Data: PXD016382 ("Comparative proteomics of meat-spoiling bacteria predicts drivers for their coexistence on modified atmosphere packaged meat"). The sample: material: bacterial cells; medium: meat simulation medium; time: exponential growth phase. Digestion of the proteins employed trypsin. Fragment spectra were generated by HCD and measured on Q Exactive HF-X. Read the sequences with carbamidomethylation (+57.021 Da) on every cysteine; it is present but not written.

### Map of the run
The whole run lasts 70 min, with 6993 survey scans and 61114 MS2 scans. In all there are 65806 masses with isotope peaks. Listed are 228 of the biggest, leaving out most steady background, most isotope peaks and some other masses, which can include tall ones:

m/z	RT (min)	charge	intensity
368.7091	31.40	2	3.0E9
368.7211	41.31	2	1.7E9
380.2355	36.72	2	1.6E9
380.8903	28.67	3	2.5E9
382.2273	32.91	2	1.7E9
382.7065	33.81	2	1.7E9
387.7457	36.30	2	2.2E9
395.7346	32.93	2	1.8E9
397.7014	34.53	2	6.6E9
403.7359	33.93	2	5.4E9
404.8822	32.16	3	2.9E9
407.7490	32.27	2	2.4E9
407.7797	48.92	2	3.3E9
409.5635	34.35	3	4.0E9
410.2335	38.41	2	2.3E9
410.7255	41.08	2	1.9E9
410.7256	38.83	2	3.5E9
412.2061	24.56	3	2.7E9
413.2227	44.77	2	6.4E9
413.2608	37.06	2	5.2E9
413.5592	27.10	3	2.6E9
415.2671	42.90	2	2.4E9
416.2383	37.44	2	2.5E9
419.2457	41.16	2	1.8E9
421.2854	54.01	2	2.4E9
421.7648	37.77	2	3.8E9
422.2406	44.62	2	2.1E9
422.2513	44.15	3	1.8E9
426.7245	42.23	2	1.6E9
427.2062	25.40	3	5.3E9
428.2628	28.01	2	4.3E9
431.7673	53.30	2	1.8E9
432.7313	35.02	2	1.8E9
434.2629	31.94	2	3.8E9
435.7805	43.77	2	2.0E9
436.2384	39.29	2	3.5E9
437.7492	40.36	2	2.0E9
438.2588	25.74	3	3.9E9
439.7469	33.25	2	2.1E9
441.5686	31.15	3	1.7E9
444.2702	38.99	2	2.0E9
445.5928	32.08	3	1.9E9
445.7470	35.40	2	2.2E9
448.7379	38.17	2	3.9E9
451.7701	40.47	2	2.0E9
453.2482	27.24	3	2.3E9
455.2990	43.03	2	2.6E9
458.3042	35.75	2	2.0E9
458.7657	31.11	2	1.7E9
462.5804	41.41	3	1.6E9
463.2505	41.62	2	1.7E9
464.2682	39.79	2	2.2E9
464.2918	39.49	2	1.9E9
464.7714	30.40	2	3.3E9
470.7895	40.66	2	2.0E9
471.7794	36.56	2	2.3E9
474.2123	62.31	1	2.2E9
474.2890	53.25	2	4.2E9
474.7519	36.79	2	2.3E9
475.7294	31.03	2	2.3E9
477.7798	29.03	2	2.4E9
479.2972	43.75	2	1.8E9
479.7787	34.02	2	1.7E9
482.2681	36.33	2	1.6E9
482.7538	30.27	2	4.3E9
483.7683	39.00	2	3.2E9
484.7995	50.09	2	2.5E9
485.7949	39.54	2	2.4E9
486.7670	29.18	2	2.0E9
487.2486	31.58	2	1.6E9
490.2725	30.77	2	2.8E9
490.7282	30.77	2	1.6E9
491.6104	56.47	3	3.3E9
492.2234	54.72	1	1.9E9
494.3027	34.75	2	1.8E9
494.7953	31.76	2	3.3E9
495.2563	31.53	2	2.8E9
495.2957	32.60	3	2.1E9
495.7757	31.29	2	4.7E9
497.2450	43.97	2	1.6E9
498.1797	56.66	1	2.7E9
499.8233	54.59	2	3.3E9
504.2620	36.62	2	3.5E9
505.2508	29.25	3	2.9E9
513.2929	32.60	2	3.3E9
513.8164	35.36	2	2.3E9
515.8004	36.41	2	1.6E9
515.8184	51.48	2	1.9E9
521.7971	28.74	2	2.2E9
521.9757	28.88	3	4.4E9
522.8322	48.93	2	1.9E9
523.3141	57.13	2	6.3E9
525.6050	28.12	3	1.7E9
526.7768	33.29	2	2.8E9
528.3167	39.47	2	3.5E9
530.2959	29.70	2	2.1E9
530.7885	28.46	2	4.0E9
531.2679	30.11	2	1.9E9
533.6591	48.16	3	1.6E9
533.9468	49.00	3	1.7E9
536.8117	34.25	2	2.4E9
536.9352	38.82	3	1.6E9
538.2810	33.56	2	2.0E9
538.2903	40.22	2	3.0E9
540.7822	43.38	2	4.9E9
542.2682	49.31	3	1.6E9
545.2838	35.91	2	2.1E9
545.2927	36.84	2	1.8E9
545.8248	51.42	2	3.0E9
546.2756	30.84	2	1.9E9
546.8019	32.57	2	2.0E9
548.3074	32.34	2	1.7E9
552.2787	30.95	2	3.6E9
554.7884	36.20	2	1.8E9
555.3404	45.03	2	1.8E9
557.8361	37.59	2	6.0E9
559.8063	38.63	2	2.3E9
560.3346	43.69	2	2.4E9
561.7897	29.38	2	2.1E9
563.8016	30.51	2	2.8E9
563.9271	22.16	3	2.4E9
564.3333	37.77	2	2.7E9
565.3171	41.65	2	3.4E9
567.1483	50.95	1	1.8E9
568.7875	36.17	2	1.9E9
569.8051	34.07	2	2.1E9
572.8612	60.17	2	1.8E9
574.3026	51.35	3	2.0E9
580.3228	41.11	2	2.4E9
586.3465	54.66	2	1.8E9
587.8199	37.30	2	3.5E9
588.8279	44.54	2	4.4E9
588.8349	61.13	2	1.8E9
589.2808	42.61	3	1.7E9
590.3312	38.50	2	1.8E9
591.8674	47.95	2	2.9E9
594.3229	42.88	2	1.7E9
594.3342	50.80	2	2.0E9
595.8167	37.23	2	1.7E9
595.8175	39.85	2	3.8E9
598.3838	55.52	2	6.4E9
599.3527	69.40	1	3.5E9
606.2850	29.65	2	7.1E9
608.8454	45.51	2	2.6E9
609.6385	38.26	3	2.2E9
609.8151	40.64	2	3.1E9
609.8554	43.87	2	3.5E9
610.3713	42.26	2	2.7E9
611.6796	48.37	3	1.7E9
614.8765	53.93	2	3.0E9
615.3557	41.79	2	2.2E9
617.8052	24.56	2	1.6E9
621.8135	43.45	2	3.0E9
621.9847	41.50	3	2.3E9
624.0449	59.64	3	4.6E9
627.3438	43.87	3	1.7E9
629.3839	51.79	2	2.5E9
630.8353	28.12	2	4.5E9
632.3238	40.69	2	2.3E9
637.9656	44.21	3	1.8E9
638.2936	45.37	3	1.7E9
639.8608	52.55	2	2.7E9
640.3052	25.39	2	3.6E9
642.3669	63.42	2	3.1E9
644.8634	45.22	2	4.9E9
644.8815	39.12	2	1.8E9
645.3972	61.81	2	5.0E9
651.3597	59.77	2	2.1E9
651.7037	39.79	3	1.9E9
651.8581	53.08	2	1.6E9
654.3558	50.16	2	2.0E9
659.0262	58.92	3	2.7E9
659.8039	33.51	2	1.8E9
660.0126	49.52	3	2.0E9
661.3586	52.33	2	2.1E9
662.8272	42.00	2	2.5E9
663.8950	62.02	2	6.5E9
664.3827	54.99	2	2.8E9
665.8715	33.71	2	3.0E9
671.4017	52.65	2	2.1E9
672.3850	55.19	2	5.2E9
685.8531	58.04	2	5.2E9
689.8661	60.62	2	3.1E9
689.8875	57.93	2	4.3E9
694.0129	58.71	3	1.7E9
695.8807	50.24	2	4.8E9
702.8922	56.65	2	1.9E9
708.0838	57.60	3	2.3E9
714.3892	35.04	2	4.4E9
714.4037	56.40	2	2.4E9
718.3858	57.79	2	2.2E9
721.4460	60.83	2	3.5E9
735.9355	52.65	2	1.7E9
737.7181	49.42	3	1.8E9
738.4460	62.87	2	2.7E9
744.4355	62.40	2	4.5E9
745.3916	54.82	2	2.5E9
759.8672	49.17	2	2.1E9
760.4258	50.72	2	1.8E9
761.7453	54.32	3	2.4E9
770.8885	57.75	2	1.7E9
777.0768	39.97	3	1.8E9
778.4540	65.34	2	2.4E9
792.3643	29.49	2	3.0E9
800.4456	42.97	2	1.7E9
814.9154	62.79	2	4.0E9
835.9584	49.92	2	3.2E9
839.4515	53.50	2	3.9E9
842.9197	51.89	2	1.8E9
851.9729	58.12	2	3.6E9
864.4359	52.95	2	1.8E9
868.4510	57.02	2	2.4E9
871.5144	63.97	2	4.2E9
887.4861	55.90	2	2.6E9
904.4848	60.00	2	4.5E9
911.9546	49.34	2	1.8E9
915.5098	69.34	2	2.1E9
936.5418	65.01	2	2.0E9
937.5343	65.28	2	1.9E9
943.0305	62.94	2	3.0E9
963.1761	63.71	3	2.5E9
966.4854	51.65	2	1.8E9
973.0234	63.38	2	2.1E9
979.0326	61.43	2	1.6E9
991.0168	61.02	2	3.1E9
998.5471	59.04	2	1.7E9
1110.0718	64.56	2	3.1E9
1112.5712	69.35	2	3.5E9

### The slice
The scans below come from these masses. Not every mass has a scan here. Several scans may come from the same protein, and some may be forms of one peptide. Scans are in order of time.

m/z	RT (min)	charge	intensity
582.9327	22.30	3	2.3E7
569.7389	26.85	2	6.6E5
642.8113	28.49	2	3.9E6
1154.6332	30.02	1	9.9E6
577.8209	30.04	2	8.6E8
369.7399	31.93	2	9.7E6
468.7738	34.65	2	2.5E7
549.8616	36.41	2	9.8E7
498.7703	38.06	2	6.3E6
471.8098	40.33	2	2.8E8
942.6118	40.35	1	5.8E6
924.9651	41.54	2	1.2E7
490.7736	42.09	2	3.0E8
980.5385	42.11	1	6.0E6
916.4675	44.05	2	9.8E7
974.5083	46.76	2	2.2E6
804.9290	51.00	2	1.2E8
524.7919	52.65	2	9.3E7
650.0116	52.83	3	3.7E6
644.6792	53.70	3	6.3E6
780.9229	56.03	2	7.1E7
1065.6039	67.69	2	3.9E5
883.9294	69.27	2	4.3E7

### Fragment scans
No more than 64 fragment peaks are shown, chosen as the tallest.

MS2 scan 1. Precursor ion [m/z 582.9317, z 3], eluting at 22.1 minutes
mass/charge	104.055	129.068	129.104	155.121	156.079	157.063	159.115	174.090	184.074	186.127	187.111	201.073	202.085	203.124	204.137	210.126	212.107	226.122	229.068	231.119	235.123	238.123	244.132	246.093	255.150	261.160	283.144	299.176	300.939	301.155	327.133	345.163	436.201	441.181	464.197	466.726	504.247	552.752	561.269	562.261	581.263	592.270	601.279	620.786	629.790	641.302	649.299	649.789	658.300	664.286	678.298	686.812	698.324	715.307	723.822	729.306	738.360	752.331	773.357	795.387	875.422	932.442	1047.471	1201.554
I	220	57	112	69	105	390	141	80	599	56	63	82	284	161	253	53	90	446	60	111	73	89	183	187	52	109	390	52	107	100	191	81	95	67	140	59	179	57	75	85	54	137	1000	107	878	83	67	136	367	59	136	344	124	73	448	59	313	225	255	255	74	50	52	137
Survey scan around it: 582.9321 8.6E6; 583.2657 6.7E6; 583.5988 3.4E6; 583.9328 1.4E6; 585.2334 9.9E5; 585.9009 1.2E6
Peak annotations: no assignments
ID: unknown

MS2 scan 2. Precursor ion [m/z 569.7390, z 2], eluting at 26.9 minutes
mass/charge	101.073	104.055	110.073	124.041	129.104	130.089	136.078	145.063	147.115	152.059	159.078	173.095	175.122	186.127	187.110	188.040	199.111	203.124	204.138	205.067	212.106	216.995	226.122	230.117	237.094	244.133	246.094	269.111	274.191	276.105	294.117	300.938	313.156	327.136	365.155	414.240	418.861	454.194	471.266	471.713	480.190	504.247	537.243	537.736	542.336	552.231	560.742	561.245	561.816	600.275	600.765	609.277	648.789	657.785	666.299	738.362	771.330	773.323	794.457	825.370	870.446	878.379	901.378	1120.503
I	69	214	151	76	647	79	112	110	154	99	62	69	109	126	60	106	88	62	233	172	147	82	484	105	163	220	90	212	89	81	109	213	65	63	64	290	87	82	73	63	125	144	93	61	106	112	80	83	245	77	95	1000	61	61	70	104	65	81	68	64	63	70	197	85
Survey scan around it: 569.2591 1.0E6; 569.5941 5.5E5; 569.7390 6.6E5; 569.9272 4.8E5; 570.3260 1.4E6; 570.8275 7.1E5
Peak annotations: no assignments
ID: no confident match

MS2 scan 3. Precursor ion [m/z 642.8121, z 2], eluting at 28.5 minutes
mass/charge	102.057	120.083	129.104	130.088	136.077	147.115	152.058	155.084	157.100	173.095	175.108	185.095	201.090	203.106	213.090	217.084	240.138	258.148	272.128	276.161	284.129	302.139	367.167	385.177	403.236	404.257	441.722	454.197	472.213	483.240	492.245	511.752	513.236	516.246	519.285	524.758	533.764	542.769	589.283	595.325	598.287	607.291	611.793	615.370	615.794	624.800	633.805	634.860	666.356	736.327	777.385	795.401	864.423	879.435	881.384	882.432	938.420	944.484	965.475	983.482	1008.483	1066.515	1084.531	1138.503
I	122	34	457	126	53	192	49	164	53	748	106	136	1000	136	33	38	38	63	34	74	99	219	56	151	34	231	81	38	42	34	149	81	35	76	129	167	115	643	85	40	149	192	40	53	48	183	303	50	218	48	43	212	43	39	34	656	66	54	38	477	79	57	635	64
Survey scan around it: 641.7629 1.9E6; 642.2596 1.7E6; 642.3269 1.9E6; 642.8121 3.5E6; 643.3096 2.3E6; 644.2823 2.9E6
Peak annotations: no assignments
ID: not identified

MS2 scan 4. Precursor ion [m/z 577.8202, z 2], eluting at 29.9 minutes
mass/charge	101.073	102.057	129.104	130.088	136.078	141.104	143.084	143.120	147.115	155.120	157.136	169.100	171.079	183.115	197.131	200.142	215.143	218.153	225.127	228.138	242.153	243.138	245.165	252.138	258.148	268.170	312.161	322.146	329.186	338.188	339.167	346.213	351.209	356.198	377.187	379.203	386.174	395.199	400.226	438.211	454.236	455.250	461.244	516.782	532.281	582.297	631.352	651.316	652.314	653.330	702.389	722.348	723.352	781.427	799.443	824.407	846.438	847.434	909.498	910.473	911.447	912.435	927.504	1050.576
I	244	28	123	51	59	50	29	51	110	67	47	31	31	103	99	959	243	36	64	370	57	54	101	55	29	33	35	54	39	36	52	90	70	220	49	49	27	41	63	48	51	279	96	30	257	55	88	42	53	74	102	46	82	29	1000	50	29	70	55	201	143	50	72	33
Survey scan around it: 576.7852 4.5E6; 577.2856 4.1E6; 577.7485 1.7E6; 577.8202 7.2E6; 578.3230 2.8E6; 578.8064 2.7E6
Peak annotations: y1 +K 147.12 | y2 +A 218.15 | y3 +Q 346.21 | y4 +D 461.24 | y5 +A 532.28 | y6 +V 631.35 | y7 +A 702.39 | y8 +P 799.44 | y8++ 400.23 | y9 +Q 927.50 | b2 +NI 228.14 | b3 +Q 356.20 | y1-H2O 129.10 | y1-NH3 130.09 | y3-NH3 329.19 | y8-H2O 781.43 | y9-H2O 909.50 | y9-NH3 910.47 | y9-H2O++ 455.25 | b3-H2O 338.19 | a2 200.14 | PA-CO internal 141.10 | PA internal 169.10 | IQ internal 242.15 | PAV internal 268.17 | ADQA internal 386.17 | PAVAD internal 454.24 | PAVADQ internal 582.30 | imm Q 101.07
ID: NIQPAVADQAK
ID confidence: 99%
Source protein: NAD(P)H:quinone oxidoreductase (wrbA, A0A2R8A1T9)

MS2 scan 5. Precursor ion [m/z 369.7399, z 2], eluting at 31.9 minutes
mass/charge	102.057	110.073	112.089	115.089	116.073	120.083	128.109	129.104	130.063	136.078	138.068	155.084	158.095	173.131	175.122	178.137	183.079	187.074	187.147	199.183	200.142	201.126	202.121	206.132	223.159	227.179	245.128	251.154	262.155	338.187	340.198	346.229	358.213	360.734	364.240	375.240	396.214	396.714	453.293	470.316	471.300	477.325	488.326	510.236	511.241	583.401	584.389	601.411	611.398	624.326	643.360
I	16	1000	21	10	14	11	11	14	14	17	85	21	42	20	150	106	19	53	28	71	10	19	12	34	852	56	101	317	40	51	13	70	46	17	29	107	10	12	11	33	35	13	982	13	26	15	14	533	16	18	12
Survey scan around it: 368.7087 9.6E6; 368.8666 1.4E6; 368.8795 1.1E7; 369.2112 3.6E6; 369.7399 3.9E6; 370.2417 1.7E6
Peak annotations: no assignments
ID: not identified

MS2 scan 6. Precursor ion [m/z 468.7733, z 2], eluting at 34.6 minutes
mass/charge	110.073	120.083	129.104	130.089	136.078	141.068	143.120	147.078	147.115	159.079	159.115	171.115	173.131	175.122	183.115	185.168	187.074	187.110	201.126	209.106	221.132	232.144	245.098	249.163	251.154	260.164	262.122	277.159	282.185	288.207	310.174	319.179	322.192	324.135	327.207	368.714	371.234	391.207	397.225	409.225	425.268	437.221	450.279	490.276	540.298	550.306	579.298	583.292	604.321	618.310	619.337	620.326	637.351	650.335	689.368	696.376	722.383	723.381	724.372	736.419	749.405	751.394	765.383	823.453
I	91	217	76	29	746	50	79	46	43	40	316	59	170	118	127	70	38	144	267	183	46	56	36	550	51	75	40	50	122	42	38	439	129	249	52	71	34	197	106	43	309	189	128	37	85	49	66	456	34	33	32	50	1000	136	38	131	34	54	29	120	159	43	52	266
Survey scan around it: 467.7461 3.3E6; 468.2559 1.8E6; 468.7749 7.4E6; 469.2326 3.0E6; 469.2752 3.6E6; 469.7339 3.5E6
Peak annotations: y1 +R 175.12 | y2 +I 288.21 | y3 +H 425.27 | y4 +D 540.30 | y5 +P 637.35 | y5++ 319.18 | y6 +V 736.42 | y6++ 368.71 | y7 +S 823.45 | b2 +IS 201.13 | y5-H2O 619.34 | y5-NH3 620.33 | y5-H2O++ 310.17 | b2-H2O 183.12 | b3-H2O 282.19 | a2 173.13 | imm H 110.07
ID: ISVPDHIR
ID confidence: 99%
Source protein: Redox-sensing transcriptional repressor Rex (rex, A0A2R7ZX30)
Another precursor seems to contribute: ADFNVPM[Oxidation]K, 2+, precursor 469.23. Ions: y1 147.12 | b2 187.07 | y3 391.21 | y4 490.28 | y5 604.32 | y6 751.39

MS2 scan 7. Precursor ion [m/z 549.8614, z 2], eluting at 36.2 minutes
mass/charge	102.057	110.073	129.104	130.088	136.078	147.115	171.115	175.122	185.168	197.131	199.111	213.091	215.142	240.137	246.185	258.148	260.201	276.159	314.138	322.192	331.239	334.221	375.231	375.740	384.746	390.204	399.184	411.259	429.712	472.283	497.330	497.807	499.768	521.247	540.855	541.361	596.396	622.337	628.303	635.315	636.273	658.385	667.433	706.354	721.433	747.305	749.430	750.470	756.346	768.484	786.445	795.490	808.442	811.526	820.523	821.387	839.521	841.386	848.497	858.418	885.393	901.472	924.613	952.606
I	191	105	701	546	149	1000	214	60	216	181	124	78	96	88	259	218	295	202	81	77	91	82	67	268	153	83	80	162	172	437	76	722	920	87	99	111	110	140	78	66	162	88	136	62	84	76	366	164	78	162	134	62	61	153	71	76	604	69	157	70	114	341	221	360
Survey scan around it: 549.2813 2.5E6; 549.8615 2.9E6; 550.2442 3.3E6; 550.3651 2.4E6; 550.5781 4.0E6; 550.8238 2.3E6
Peak annotations: y1 +K 147.12 | y2 +L 260.20 | y3 +A 331.24 | b4 497.33 | b5 +V 596.40 | b6 +A 667.43 | b6++ 334.22 | b7 +T 768.48 | b7++ 384.75 | b8 +A 839.52 | b9 +L 952.61 | y1-H2O 129.10 | y1-NH3 130.09 | b7-H2O 750.47 | b7-H2O++ 375.74 | b8-H2O++ 411.26 | a8 811.53 | a9 924.61 | parent-H2O++ 540.86 | parent-H2O++ M+1 541.36
ID: RLVQVATALK
ID confidence: 99%
Source protein: NAD(P)H:quinone oxidoreductase (wrbA, A0A2R8A1T9)
Another precursor seems to contribute: NFHLDEEQDMNEK, 3+, precursor 550.24. Ions: y2 276.16 | y3 390.20 | b3 399.18 | y4 521.25 | y5 636.27 | b6 756.35

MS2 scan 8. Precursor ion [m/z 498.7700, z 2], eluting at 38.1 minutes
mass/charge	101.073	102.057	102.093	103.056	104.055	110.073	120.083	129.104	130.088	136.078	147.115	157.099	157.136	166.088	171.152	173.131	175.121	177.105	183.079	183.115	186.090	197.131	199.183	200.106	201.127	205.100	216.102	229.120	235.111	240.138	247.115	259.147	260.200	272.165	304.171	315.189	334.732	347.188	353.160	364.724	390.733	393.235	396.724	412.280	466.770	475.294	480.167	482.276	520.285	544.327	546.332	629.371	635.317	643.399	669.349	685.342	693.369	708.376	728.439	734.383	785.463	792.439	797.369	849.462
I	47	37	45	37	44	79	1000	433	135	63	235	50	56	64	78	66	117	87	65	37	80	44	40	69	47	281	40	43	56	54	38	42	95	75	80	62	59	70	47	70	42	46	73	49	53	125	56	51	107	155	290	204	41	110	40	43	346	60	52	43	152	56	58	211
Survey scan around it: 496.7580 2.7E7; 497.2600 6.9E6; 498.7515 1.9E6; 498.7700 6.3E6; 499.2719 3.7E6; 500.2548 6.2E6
Peak annotations: y1 +K 147.12 | y2 +L 260.20 | y4 +SQ 475.29 | y5 +A 546.33 | y6 +M[Oxidation] 693.37 | y6++ 347.19 | y7 +V 792.44 | y7++ 396.72 | y8 +G 849.46 | b2 +FG 205.10 | b3 +V 304.17 | y1-H2O 129.10 | y1-NH3 130.09 | y6-CH4SO 629.37 | y6-CH4SO++ 315.19 | y7-CH4SO 728.44 | y7-CH4SO++ 364.72 | y8-CH4SO 785.46 | a2 177.11 | parent-CH4SO++ 466.77 | GV internal 157.10 | SQ internal 216.10 | VM[Oxidation] internal 247.12 | imm Q 101.07 | imm M 104.06 | imm F 120.08
ID: FGVM[Oxidation]ASQLK
ID confidence: 99%
Source protein: NAD(P)H:quinone oxidoreductase (wrbA, A0A2R8A1T9)

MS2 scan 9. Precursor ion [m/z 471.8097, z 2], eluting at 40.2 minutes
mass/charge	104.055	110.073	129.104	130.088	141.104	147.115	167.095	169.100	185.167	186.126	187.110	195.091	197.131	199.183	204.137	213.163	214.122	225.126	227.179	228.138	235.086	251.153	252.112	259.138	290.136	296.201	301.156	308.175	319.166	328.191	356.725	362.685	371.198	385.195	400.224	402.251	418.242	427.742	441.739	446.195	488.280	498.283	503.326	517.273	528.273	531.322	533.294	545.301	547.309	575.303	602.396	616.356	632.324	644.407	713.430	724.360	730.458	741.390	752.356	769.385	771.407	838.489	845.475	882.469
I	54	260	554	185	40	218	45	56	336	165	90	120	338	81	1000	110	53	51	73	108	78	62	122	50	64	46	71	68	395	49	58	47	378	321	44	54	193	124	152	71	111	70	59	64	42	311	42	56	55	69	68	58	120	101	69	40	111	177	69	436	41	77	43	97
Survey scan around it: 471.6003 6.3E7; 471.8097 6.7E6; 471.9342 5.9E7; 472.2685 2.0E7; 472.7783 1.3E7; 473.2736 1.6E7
Peak annotations: y1 +K 147.12 | y5 503.33 | y6 +V 602.40 | y7 +Q 730.46 | b2 +LV 213.16 | y1-H2O 129.10 | y1-NH3 130.09 | y7-NH3 713.43 | y7-H2O++ 356.73 | a2 185.17
ID: LVQVATALK
ID confidence: 90%
Source protein: NAD(P)H:quinone oxidoreductase (wrbA, A0A2R8A1T9)

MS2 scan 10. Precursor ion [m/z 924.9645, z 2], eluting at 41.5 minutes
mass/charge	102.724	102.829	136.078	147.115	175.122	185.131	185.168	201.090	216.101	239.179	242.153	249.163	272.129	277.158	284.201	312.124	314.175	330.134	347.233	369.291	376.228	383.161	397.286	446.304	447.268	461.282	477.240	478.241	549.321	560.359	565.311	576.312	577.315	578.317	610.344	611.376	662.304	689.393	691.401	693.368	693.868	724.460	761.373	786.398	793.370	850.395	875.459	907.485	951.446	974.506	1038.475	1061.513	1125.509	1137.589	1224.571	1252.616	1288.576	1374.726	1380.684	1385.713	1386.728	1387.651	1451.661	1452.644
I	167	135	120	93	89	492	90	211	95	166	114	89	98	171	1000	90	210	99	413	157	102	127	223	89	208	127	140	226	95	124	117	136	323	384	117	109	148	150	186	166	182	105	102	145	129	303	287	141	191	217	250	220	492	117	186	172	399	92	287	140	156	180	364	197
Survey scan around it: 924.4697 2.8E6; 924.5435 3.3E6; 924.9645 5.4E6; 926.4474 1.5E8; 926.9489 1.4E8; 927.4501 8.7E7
Peak annotations: y1 +R 175.12 | y7 793.37 | y8 +G 850.40 | y9 +T 951.45 | y10 +S 1038.48 | y11 +S 1125.51 | y12 +Y 1288.58 | b2 +IA 185.13 | b3 +V 284.20 | b4 +I 397.29 | y8-CH4SO 786.40 | y11-CH4SO 1061.51 | y12-CH4SO 1224.57 | y13-CH4SO 1387.65 | a4 369.29 | TGG internal 216.10 | VIY internal 376.23 | AVIY internal 447.27 | imm Y 136.08
ID: IAVIYYSSTGGNTQM[Oxidation]AR isolated at M+1
ID confidence: 99%
Source protein: NAD(P)H:quinone oxidoreductase (wrbA, A0A2R8A1T9)

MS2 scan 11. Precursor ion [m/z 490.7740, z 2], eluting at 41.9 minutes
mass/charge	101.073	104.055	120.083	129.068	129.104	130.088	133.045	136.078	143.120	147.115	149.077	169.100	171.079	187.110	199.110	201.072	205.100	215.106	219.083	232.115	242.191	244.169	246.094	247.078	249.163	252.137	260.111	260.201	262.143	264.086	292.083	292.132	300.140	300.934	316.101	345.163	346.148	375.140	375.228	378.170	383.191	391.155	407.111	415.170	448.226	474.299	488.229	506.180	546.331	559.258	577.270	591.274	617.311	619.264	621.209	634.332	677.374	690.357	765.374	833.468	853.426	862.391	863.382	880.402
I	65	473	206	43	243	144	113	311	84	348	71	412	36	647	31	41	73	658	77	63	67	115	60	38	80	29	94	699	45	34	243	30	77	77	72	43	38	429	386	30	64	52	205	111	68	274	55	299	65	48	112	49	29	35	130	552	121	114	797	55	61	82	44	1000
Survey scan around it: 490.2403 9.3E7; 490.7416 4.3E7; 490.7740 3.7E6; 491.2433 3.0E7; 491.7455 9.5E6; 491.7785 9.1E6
Relative to scan 8, the neutral mass is about 15.99 Da lighter. Recurring here: scan 8's b2, y1, y2 and y5. Moved by the same mass: that scan's y6 to 677.37, y8 to 833.47.
Peak annotations: y1 +K 147.12 | y2 +L 260.20 | y5 +ASQ 546.33 | y6 +M 677.37 | y8 +GV 833.47 | b2 +FG 205.10 | y1-H2O 129.10 | y1-NH3 130.09 | y2-H2O 242.19 | imm Q 101.07 | imm M 104.06 | imm F 120.08
ID: FGVMASQLK
ID confidence: 99%
Source protein: NAD(P)H:quinone oxidoreductase (wrbA, A0A2R8A1T9)
Another precursor seems to contribute: VDMCVDLK, 2+, precursor 490.24. Ions: b2 215.11 | b3 346.15 | y3 375.23 | y4 474.30 | b4 506.18 | y5 634.33 | y6 765.37 | y7 880.40

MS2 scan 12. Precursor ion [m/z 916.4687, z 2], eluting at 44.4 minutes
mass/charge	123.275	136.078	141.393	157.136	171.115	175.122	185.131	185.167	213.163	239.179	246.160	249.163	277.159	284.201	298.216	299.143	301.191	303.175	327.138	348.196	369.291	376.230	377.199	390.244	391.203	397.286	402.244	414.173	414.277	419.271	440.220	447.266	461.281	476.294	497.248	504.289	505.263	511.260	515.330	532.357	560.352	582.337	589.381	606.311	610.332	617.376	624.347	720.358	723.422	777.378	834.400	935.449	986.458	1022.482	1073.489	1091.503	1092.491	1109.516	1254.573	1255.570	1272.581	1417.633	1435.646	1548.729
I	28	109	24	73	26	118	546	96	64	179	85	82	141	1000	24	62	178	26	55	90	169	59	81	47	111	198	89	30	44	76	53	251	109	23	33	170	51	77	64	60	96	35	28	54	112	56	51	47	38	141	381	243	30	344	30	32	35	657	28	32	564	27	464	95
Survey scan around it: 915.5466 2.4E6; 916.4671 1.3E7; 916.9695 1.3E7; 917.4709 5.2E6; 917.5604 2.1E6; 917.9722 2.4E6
Peak annotations: y1 +R 175.12 | y2 +A 246.16 | y3 +M 377.20 | y4 +Q 505.26 | y5 +T 606.31 | y6 +N 720.36 | y7 +G 777.38 | y8 +G 834.40 | y9 +T 935.45 | y10 +S 1022.48 | y11 +S 1109.52 | y12 +Y 1272.58 | y13 +Y 1435.65 | y14 +I 1548.73 | b2 +IA 185.13 | b3 +V 284.20 | b4 +I 397.29 | b5 +Y 560.35 | b6 +Y 723.42 | y11-H2O 1091.50 | y11-NH3 1092.49 | y12-H2O 1254.57 | y13-H2O 1417.63 | a2 157.14 | a4 369.29 | a5 532.36 | AV internal 171.12 | VI-CO internal 185.17 | VI internal 213.16 | IY-CO internal 249.16 | IY internal 277.16 | YY-CO internal 299.14 | YY internal 327.14 | VIY internal 376.23 | YYS internal 414.17 | AVIY internal 447.27 | imm Y 136.08 | y12-H2O M+1 1255.57
ID: IAVIYYSSTGGNTQMAR
ID confidence: 99%
Source protein: NAD(P)H:quinone oxidoreductase (wrbA, A0A2R8A1T9)

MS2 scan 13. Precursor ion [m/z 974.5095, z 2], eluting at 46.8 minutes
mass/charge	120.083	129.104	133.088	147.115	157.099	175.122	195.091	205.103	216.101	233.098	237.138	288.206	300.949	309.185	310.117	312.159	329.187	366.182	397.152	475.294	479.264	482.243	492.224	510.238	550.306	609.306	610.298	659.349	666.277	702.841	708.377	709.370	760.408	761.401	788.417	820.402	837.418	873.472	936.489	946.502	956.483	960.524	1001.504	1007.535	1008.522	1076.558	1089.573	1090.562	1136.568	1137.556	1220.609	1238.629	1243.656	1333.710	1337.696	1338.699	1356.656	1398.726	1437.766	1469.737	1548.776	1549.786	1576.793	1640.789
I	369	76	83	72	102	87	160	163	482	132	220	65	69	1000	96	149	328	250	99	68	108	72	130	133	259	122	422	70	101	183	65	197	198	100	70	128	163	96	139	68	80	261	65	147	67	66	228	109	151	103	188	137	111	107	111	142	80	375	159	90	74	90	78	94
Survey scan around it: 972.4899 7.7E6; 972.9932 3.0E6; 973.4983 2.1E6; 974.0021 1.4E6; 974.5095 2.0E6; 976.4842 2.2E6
Peak annotations: y1 +R 175.12 | y6 788.42 | y12 1398.73 | b2 +VH 237.14 | b3 +E 366.18 | b4 +L 479.26 | b5 +A 550.31
ID: VHELAPDVAIDSNPLW[Oxidation]R
ID confidence: 40%
Source protein: NAD(P)H:quinone oxidoreductase (wrbA, A0A2R8A1T9), if the peptide is right

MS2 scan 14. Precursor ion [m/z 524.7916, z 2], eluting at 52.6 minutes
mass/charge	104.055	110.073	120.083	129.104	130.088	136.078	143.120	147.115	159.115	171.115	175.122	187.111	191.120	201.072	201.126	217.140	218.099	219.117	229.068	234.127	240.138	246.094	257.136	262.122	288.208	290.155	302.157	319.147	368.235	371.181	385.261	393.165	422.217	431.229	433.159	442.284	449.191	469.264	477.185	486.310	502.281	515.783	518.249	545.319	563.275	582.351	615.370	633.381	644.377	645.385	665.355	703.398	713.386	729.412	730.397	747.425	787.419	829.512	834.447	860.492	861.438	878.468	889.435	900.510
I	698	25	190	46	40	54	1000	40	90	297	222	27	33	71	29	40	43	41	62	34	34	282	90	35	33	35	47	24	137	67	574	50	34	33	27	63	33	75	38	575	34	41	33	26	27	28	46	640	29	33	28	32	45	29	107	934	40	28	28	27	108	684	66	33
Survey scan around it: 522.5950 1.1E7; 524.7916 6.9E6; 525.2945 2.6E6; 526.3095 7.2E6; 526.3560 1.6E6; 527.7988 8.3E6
Peak annotations: y1 +R 175.12 | y2 +L 288.21 | y3 +P 385.26 | y4 +T 486.31 | y5 +F 633.38 | y6 +N 747.43 | y7 +M 878.47 | b2 +GI 171.12 | b3 +M 302.16 | b5 +NF 563.28 | y3-NH3 368.24 | y5-H2O 615.37 | y6-H2O 729.41 | y6-NH3 730.40 | y7-NH3 861.44 | a2 143.12 | parent-H2O++ 515.78 | MN-CO internal 218.10 | NF-CO internal 234.13 | MN internal 246.09 | NF internal 262.12 | MNF internal 393.17 | imm M 104.06 | imm F 120.08
ID: GIMNFTPLR
ID confidence: 99%
Source protein: Redox-sensing transcriptional repressor Rex (rex, A0A2R7ZX30)

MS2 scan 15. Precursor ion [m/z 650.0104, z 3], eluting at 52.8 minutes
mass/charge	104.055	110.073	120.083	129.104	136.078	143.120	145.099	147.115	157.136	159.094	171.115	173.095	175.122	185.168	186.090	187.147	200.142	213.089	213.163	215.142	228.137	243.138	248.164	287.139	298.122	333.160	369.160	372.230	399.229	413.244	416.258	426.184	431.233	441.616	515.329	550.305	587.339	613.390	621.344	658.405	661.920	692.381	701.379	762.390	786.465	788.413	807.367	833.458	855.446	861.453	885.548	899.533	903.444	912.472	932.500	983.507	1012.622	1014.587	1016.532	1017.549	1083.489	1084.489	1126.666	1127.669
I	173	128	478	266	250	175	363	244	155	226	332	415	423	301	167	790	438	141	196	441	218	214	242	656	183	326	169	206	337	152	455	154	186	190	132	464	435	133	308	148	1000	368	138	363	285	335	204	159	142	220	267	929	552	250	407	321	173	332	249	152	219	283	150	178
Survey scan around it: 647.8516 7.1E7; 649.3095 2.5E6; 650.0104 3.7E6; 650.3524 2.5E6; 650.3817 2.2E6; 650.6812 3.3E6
Peak annotations: y1 +R 175.12 | y4 +PLW[Oxidation] 587.34 | y5 +N 701.38 | y6 +S 788.41 | y7 +D 903.44 | y8 +I 1016.53 | b5 550.31 | b7 +PD 762.39 | b8 +V 861.45 | b8++ 431.23 | b9 +A 932.50 | a8 833.46 | DVAI internal 399.23 | imm H 110.07 | imm W 159.09
ID: VHELAPDVAIDSNPLW[Oxidation]R
ID confidence: 70%
Source protein: NAD(P)H:quinone oxidoreductase (wrbA, A0A2R8A1T9), if the peptide is right

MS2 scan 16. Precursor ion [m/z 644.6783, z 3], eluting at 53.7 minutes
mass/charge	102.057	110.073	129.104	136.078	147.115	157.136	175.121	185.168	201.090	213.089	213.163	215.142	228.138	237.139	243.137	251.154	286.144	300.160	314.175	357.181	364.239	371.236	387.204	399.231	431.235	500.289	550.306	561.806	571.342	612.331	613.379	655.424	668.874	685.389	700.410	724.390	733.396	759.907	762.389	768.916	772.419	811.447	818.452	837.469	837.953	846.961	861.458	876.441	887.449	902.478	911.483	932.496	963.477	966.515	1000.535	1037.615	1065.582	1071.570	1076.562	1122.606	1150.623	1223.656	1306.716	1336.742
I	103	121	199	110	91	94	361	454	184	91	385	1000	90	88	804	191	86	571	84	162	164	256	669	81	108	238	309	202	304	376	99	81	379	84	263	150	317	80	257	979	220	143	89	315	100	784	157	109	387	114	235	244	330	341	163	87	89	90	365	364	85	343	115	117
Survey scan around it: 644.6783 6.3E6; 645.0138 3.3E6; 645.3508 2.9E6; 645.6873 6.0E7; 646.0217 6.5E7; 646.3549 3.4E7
Peak annotations: y1 +R 175.12 | y4 +PLW 571.34 | y5 +N 685.39 | y6 +S 772.42 | y7 +D 887.45 | y8 +I 1000.54 | y9 +A 1071.57 | b2 +VH 237.14 | b5 +ELA 550.31 | b7 +PD 762.39 | b8 +V 861.46 | b8++ 431.24 | b9 +A 932.50 | parent++ 966.52 | imm E 102.06 | imm H 110.07
ID: VHELAPDVAIDSNPLWR
ID confidence: 99%
Source protein: NAD(P)H:quinone oxidoreductase (wrbA, A0A2R8A1T9)

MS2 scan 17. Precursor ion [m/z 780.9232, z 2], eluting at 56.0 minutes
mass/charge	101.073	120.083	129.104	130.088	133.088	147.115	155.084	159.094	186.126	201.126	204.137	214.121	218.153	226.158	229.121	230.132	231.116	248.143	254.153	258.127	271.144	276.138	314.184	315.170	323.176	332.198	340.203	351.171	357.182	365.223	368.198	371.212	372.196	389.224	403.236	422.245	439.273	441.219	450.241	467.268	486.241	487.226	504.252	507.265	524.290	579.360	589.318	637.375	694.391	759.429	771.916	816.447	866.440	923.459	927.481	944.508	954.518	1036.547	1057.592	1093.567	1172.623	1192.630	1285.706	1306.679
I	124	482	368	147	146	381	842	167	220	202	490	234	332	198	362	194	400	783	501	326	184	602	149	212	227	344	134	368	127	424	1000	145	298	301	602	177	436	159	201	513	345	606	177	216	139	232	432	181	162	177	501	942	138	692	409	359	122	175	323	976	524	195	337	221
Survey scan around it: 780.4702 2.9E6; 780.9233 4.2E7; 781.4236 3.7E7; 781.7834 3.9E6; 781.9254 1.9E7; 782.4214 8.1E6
Peak annotations: y1 +K 147.12 | y2 +G 204.14 | y3 +Q 332.20 | y4 +A 403.24 | y5 +W 589.32 | y7 +GL 759.43 | y8 +G 816.45 | y9 +Q 944.51 | y10 +L 1057.59 | y11 +D 1172.62 | y12 +I 1285.71 | b2 +QF 276.14 | b3 +I 389.22 | b4 +D 504.25 | y1-H2O 129.10 | y1-NH3 130.09 | y2-H2O 186.13 | y3-H2O 314.18 | y3-NH3 315.17 | y9-NH3 927.48 | b2-H2O 258.13 | b3-H2O 371.21 | b3-NH3 372.20 | b4-H2O 486.24 | b4-NH3 487.23 | b9-H2O 954.52 | a1 101.07 | a2 248.14 | parent-H2O++ 771.92 | ID-CO internal 201.13 | ID internal 229.12 | DLQ internal 357.18 | imm F 120.08 | imm W 159.09
ID: QFIDLQGGLWAQGK
ID confidence: 99%
Source protein: NAD(P)H:quinone oxidoreductase (wrbA, A0A2R8A1T9)

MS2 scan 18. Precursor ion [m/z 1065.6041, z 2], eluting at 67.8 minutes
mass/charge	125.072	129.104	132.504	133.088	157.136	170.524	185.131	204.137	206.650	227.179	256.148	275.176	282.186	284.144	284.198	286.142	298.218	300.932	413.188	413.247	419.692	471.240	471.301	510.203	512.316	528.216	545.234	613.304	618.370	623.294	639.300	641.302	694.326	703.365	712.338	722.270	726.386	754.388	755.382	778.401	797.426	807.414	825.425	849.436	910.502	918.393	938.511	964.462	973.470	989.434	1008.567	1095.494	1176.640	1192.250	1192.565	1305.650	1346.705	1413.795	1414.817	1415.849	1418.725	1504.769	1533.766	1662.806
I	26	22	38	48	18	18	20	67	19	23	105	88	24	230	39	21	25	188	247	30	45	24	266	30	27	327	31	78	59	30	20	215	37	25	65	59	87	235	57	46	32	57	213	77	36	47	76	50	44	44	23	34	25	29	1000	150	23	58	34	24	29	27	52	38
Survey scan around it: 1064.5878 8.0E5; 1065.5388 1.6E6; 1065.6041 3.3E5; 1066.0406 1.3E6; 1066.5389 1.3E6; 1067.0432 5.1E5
Peak annotations: no assignments
ID: no peptide assigned

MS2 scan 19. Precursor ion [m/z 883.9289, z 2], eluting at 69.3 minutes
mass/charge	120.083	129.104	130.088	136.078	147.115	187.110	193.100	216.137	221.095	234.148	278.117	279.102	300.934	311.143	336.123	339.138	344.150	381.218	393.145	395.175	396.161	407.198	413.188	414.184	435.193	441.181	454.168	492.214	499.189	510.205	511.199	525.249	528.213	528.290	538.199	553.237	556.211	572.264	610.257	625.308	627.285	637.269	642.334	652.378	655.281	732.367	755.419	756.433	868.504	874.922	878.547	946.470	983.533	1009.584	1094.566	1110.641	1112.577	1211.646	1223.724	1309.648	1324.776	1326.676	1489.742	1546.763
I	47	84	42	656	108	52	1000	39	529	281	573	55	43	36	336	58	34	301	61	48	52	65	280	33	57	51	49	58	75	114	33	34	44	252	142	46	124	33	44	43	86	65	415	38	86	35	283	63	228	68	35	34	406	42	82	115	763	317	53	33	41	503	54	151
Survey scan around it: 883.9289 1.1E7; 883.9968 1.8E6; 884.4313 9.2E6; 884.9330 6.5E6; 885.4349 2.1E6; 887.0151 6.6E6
Peak annotations: y1 +K 147.12 | y2 +S 234.15 | y3 +F 381.22 | y4 +F 528.29 | y5 +N 642.33 | y6 +L 755.42 | y7 +L 868.50 | y8 +D 983.53 | y9 +E 1112.58 | y10 +V 1211.65 | y11 +D 1326.68 | y12 +Y 1489.74 | y13 +G 1546.76 | b2 +GY 221.10 | b3 +G 278.12 | b4 +Y 441.18 | b5 +D 556.21 | b6 +V 655.28 | y1-H2O 129.10 | y1-NH3 130.09 | y2-H2O 216.14 | y5-NH3 625.31 | y9-H2O 1094.57 | y11-NH3 1309.65 | b5-H2O 538.20 | b6-H2O 637.27 | a2 193.10 | a4 413.19 | a5 528.21 | a6 627.29 | parent-H2O++ 874.92 | YD internal 279.10 | GYD internal 336.12 | DVE internal 344.15 | GYDV internal 435.19 | YGYD internal 499.19 | imm F 120.08 | imm Y 136.08
ID: GYGYDVEDLLNFFSK
ID confidence: 99%
Source protein: Redox-sensing transcriptional repressor Rex (rex, A0A2R7ZX30)
Another precursor seems to contribute: GVGPMTITMLLYQTIK, 2+, precursor 883.50. Ions: y5 652.38 | y7 878.55 | y8 1009.58 | y9 1110.64 | y10 1223.72 | y11 1324.78

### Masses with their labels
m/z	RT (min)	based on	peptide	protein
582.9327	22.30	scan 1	unlabelled	-
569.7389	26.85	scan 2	unlabelled	-
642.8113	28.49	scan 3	unlabelled	-
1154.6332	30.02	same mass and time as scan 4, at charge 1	NIQPAVADQAK	wrbA
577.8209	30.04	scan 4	NIQPAVADQAK	wrbA
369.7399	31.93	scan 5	unlabelled	-
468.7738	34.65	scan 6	ISVPDHIR	rex
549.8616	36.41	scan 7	RLVQVATALK	wrbA
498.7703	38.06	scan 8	FGVM[Oxidation]ASQLK	wrbA
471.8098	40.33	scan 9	LVQVATALK	wrbA
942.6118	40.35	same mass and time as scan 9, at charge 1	LVQVATALK	wrbA
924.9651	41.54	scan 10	IAVIYYSSTGGNTQM[Oxidation]AR isolated at M+1	wrbA
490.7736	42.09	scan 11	FGVMASQLK	wrbA
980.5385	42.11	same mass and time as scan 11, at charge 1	FGVMASQLK	wrbA
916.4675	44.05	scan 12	IAVIYYSSTGGNTQMAR	wrbA
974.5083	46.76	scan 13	VHELAPDVAIDSNPLW[Oxidation]R (only a guess)	wrbA, if the peptide is right
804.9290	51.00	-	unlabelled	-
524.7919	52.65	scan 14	GIMNFTPLR	rex
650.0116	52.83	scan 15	VHELAPDVAIDSNPLW[Oxidation]R (uncertain)	wrbA, if the peptide is right
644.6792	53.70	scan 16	VHELAPDVAIDSNPLWR	wrbA
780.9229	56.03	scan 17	QFIDLQGGLWAQGK	wrbA
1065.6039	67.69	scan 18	unlabelled	-
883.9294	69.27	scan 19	GYGYDVEDLLNFFSK	rex

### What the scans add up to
- Scans 4, 7, 8, 9, 10, 11, 12, 16 and 17: 7 peptides of NAD(P)H:quinone oxidoreductase (wrbA, A0A2R8A1T9). These scans cover residues 6-22, 40-56, 87-109 and 181-201 of its 204 residues. Scans 13 and 15 may belong here too.
- Scans 6, 14 and 19: 3 peptides of Redox-sensing transcriptional repressor Rex (rex, A0A2R7ZX30). These scans cover residues 62-76 and 172-188 of its 219 residues.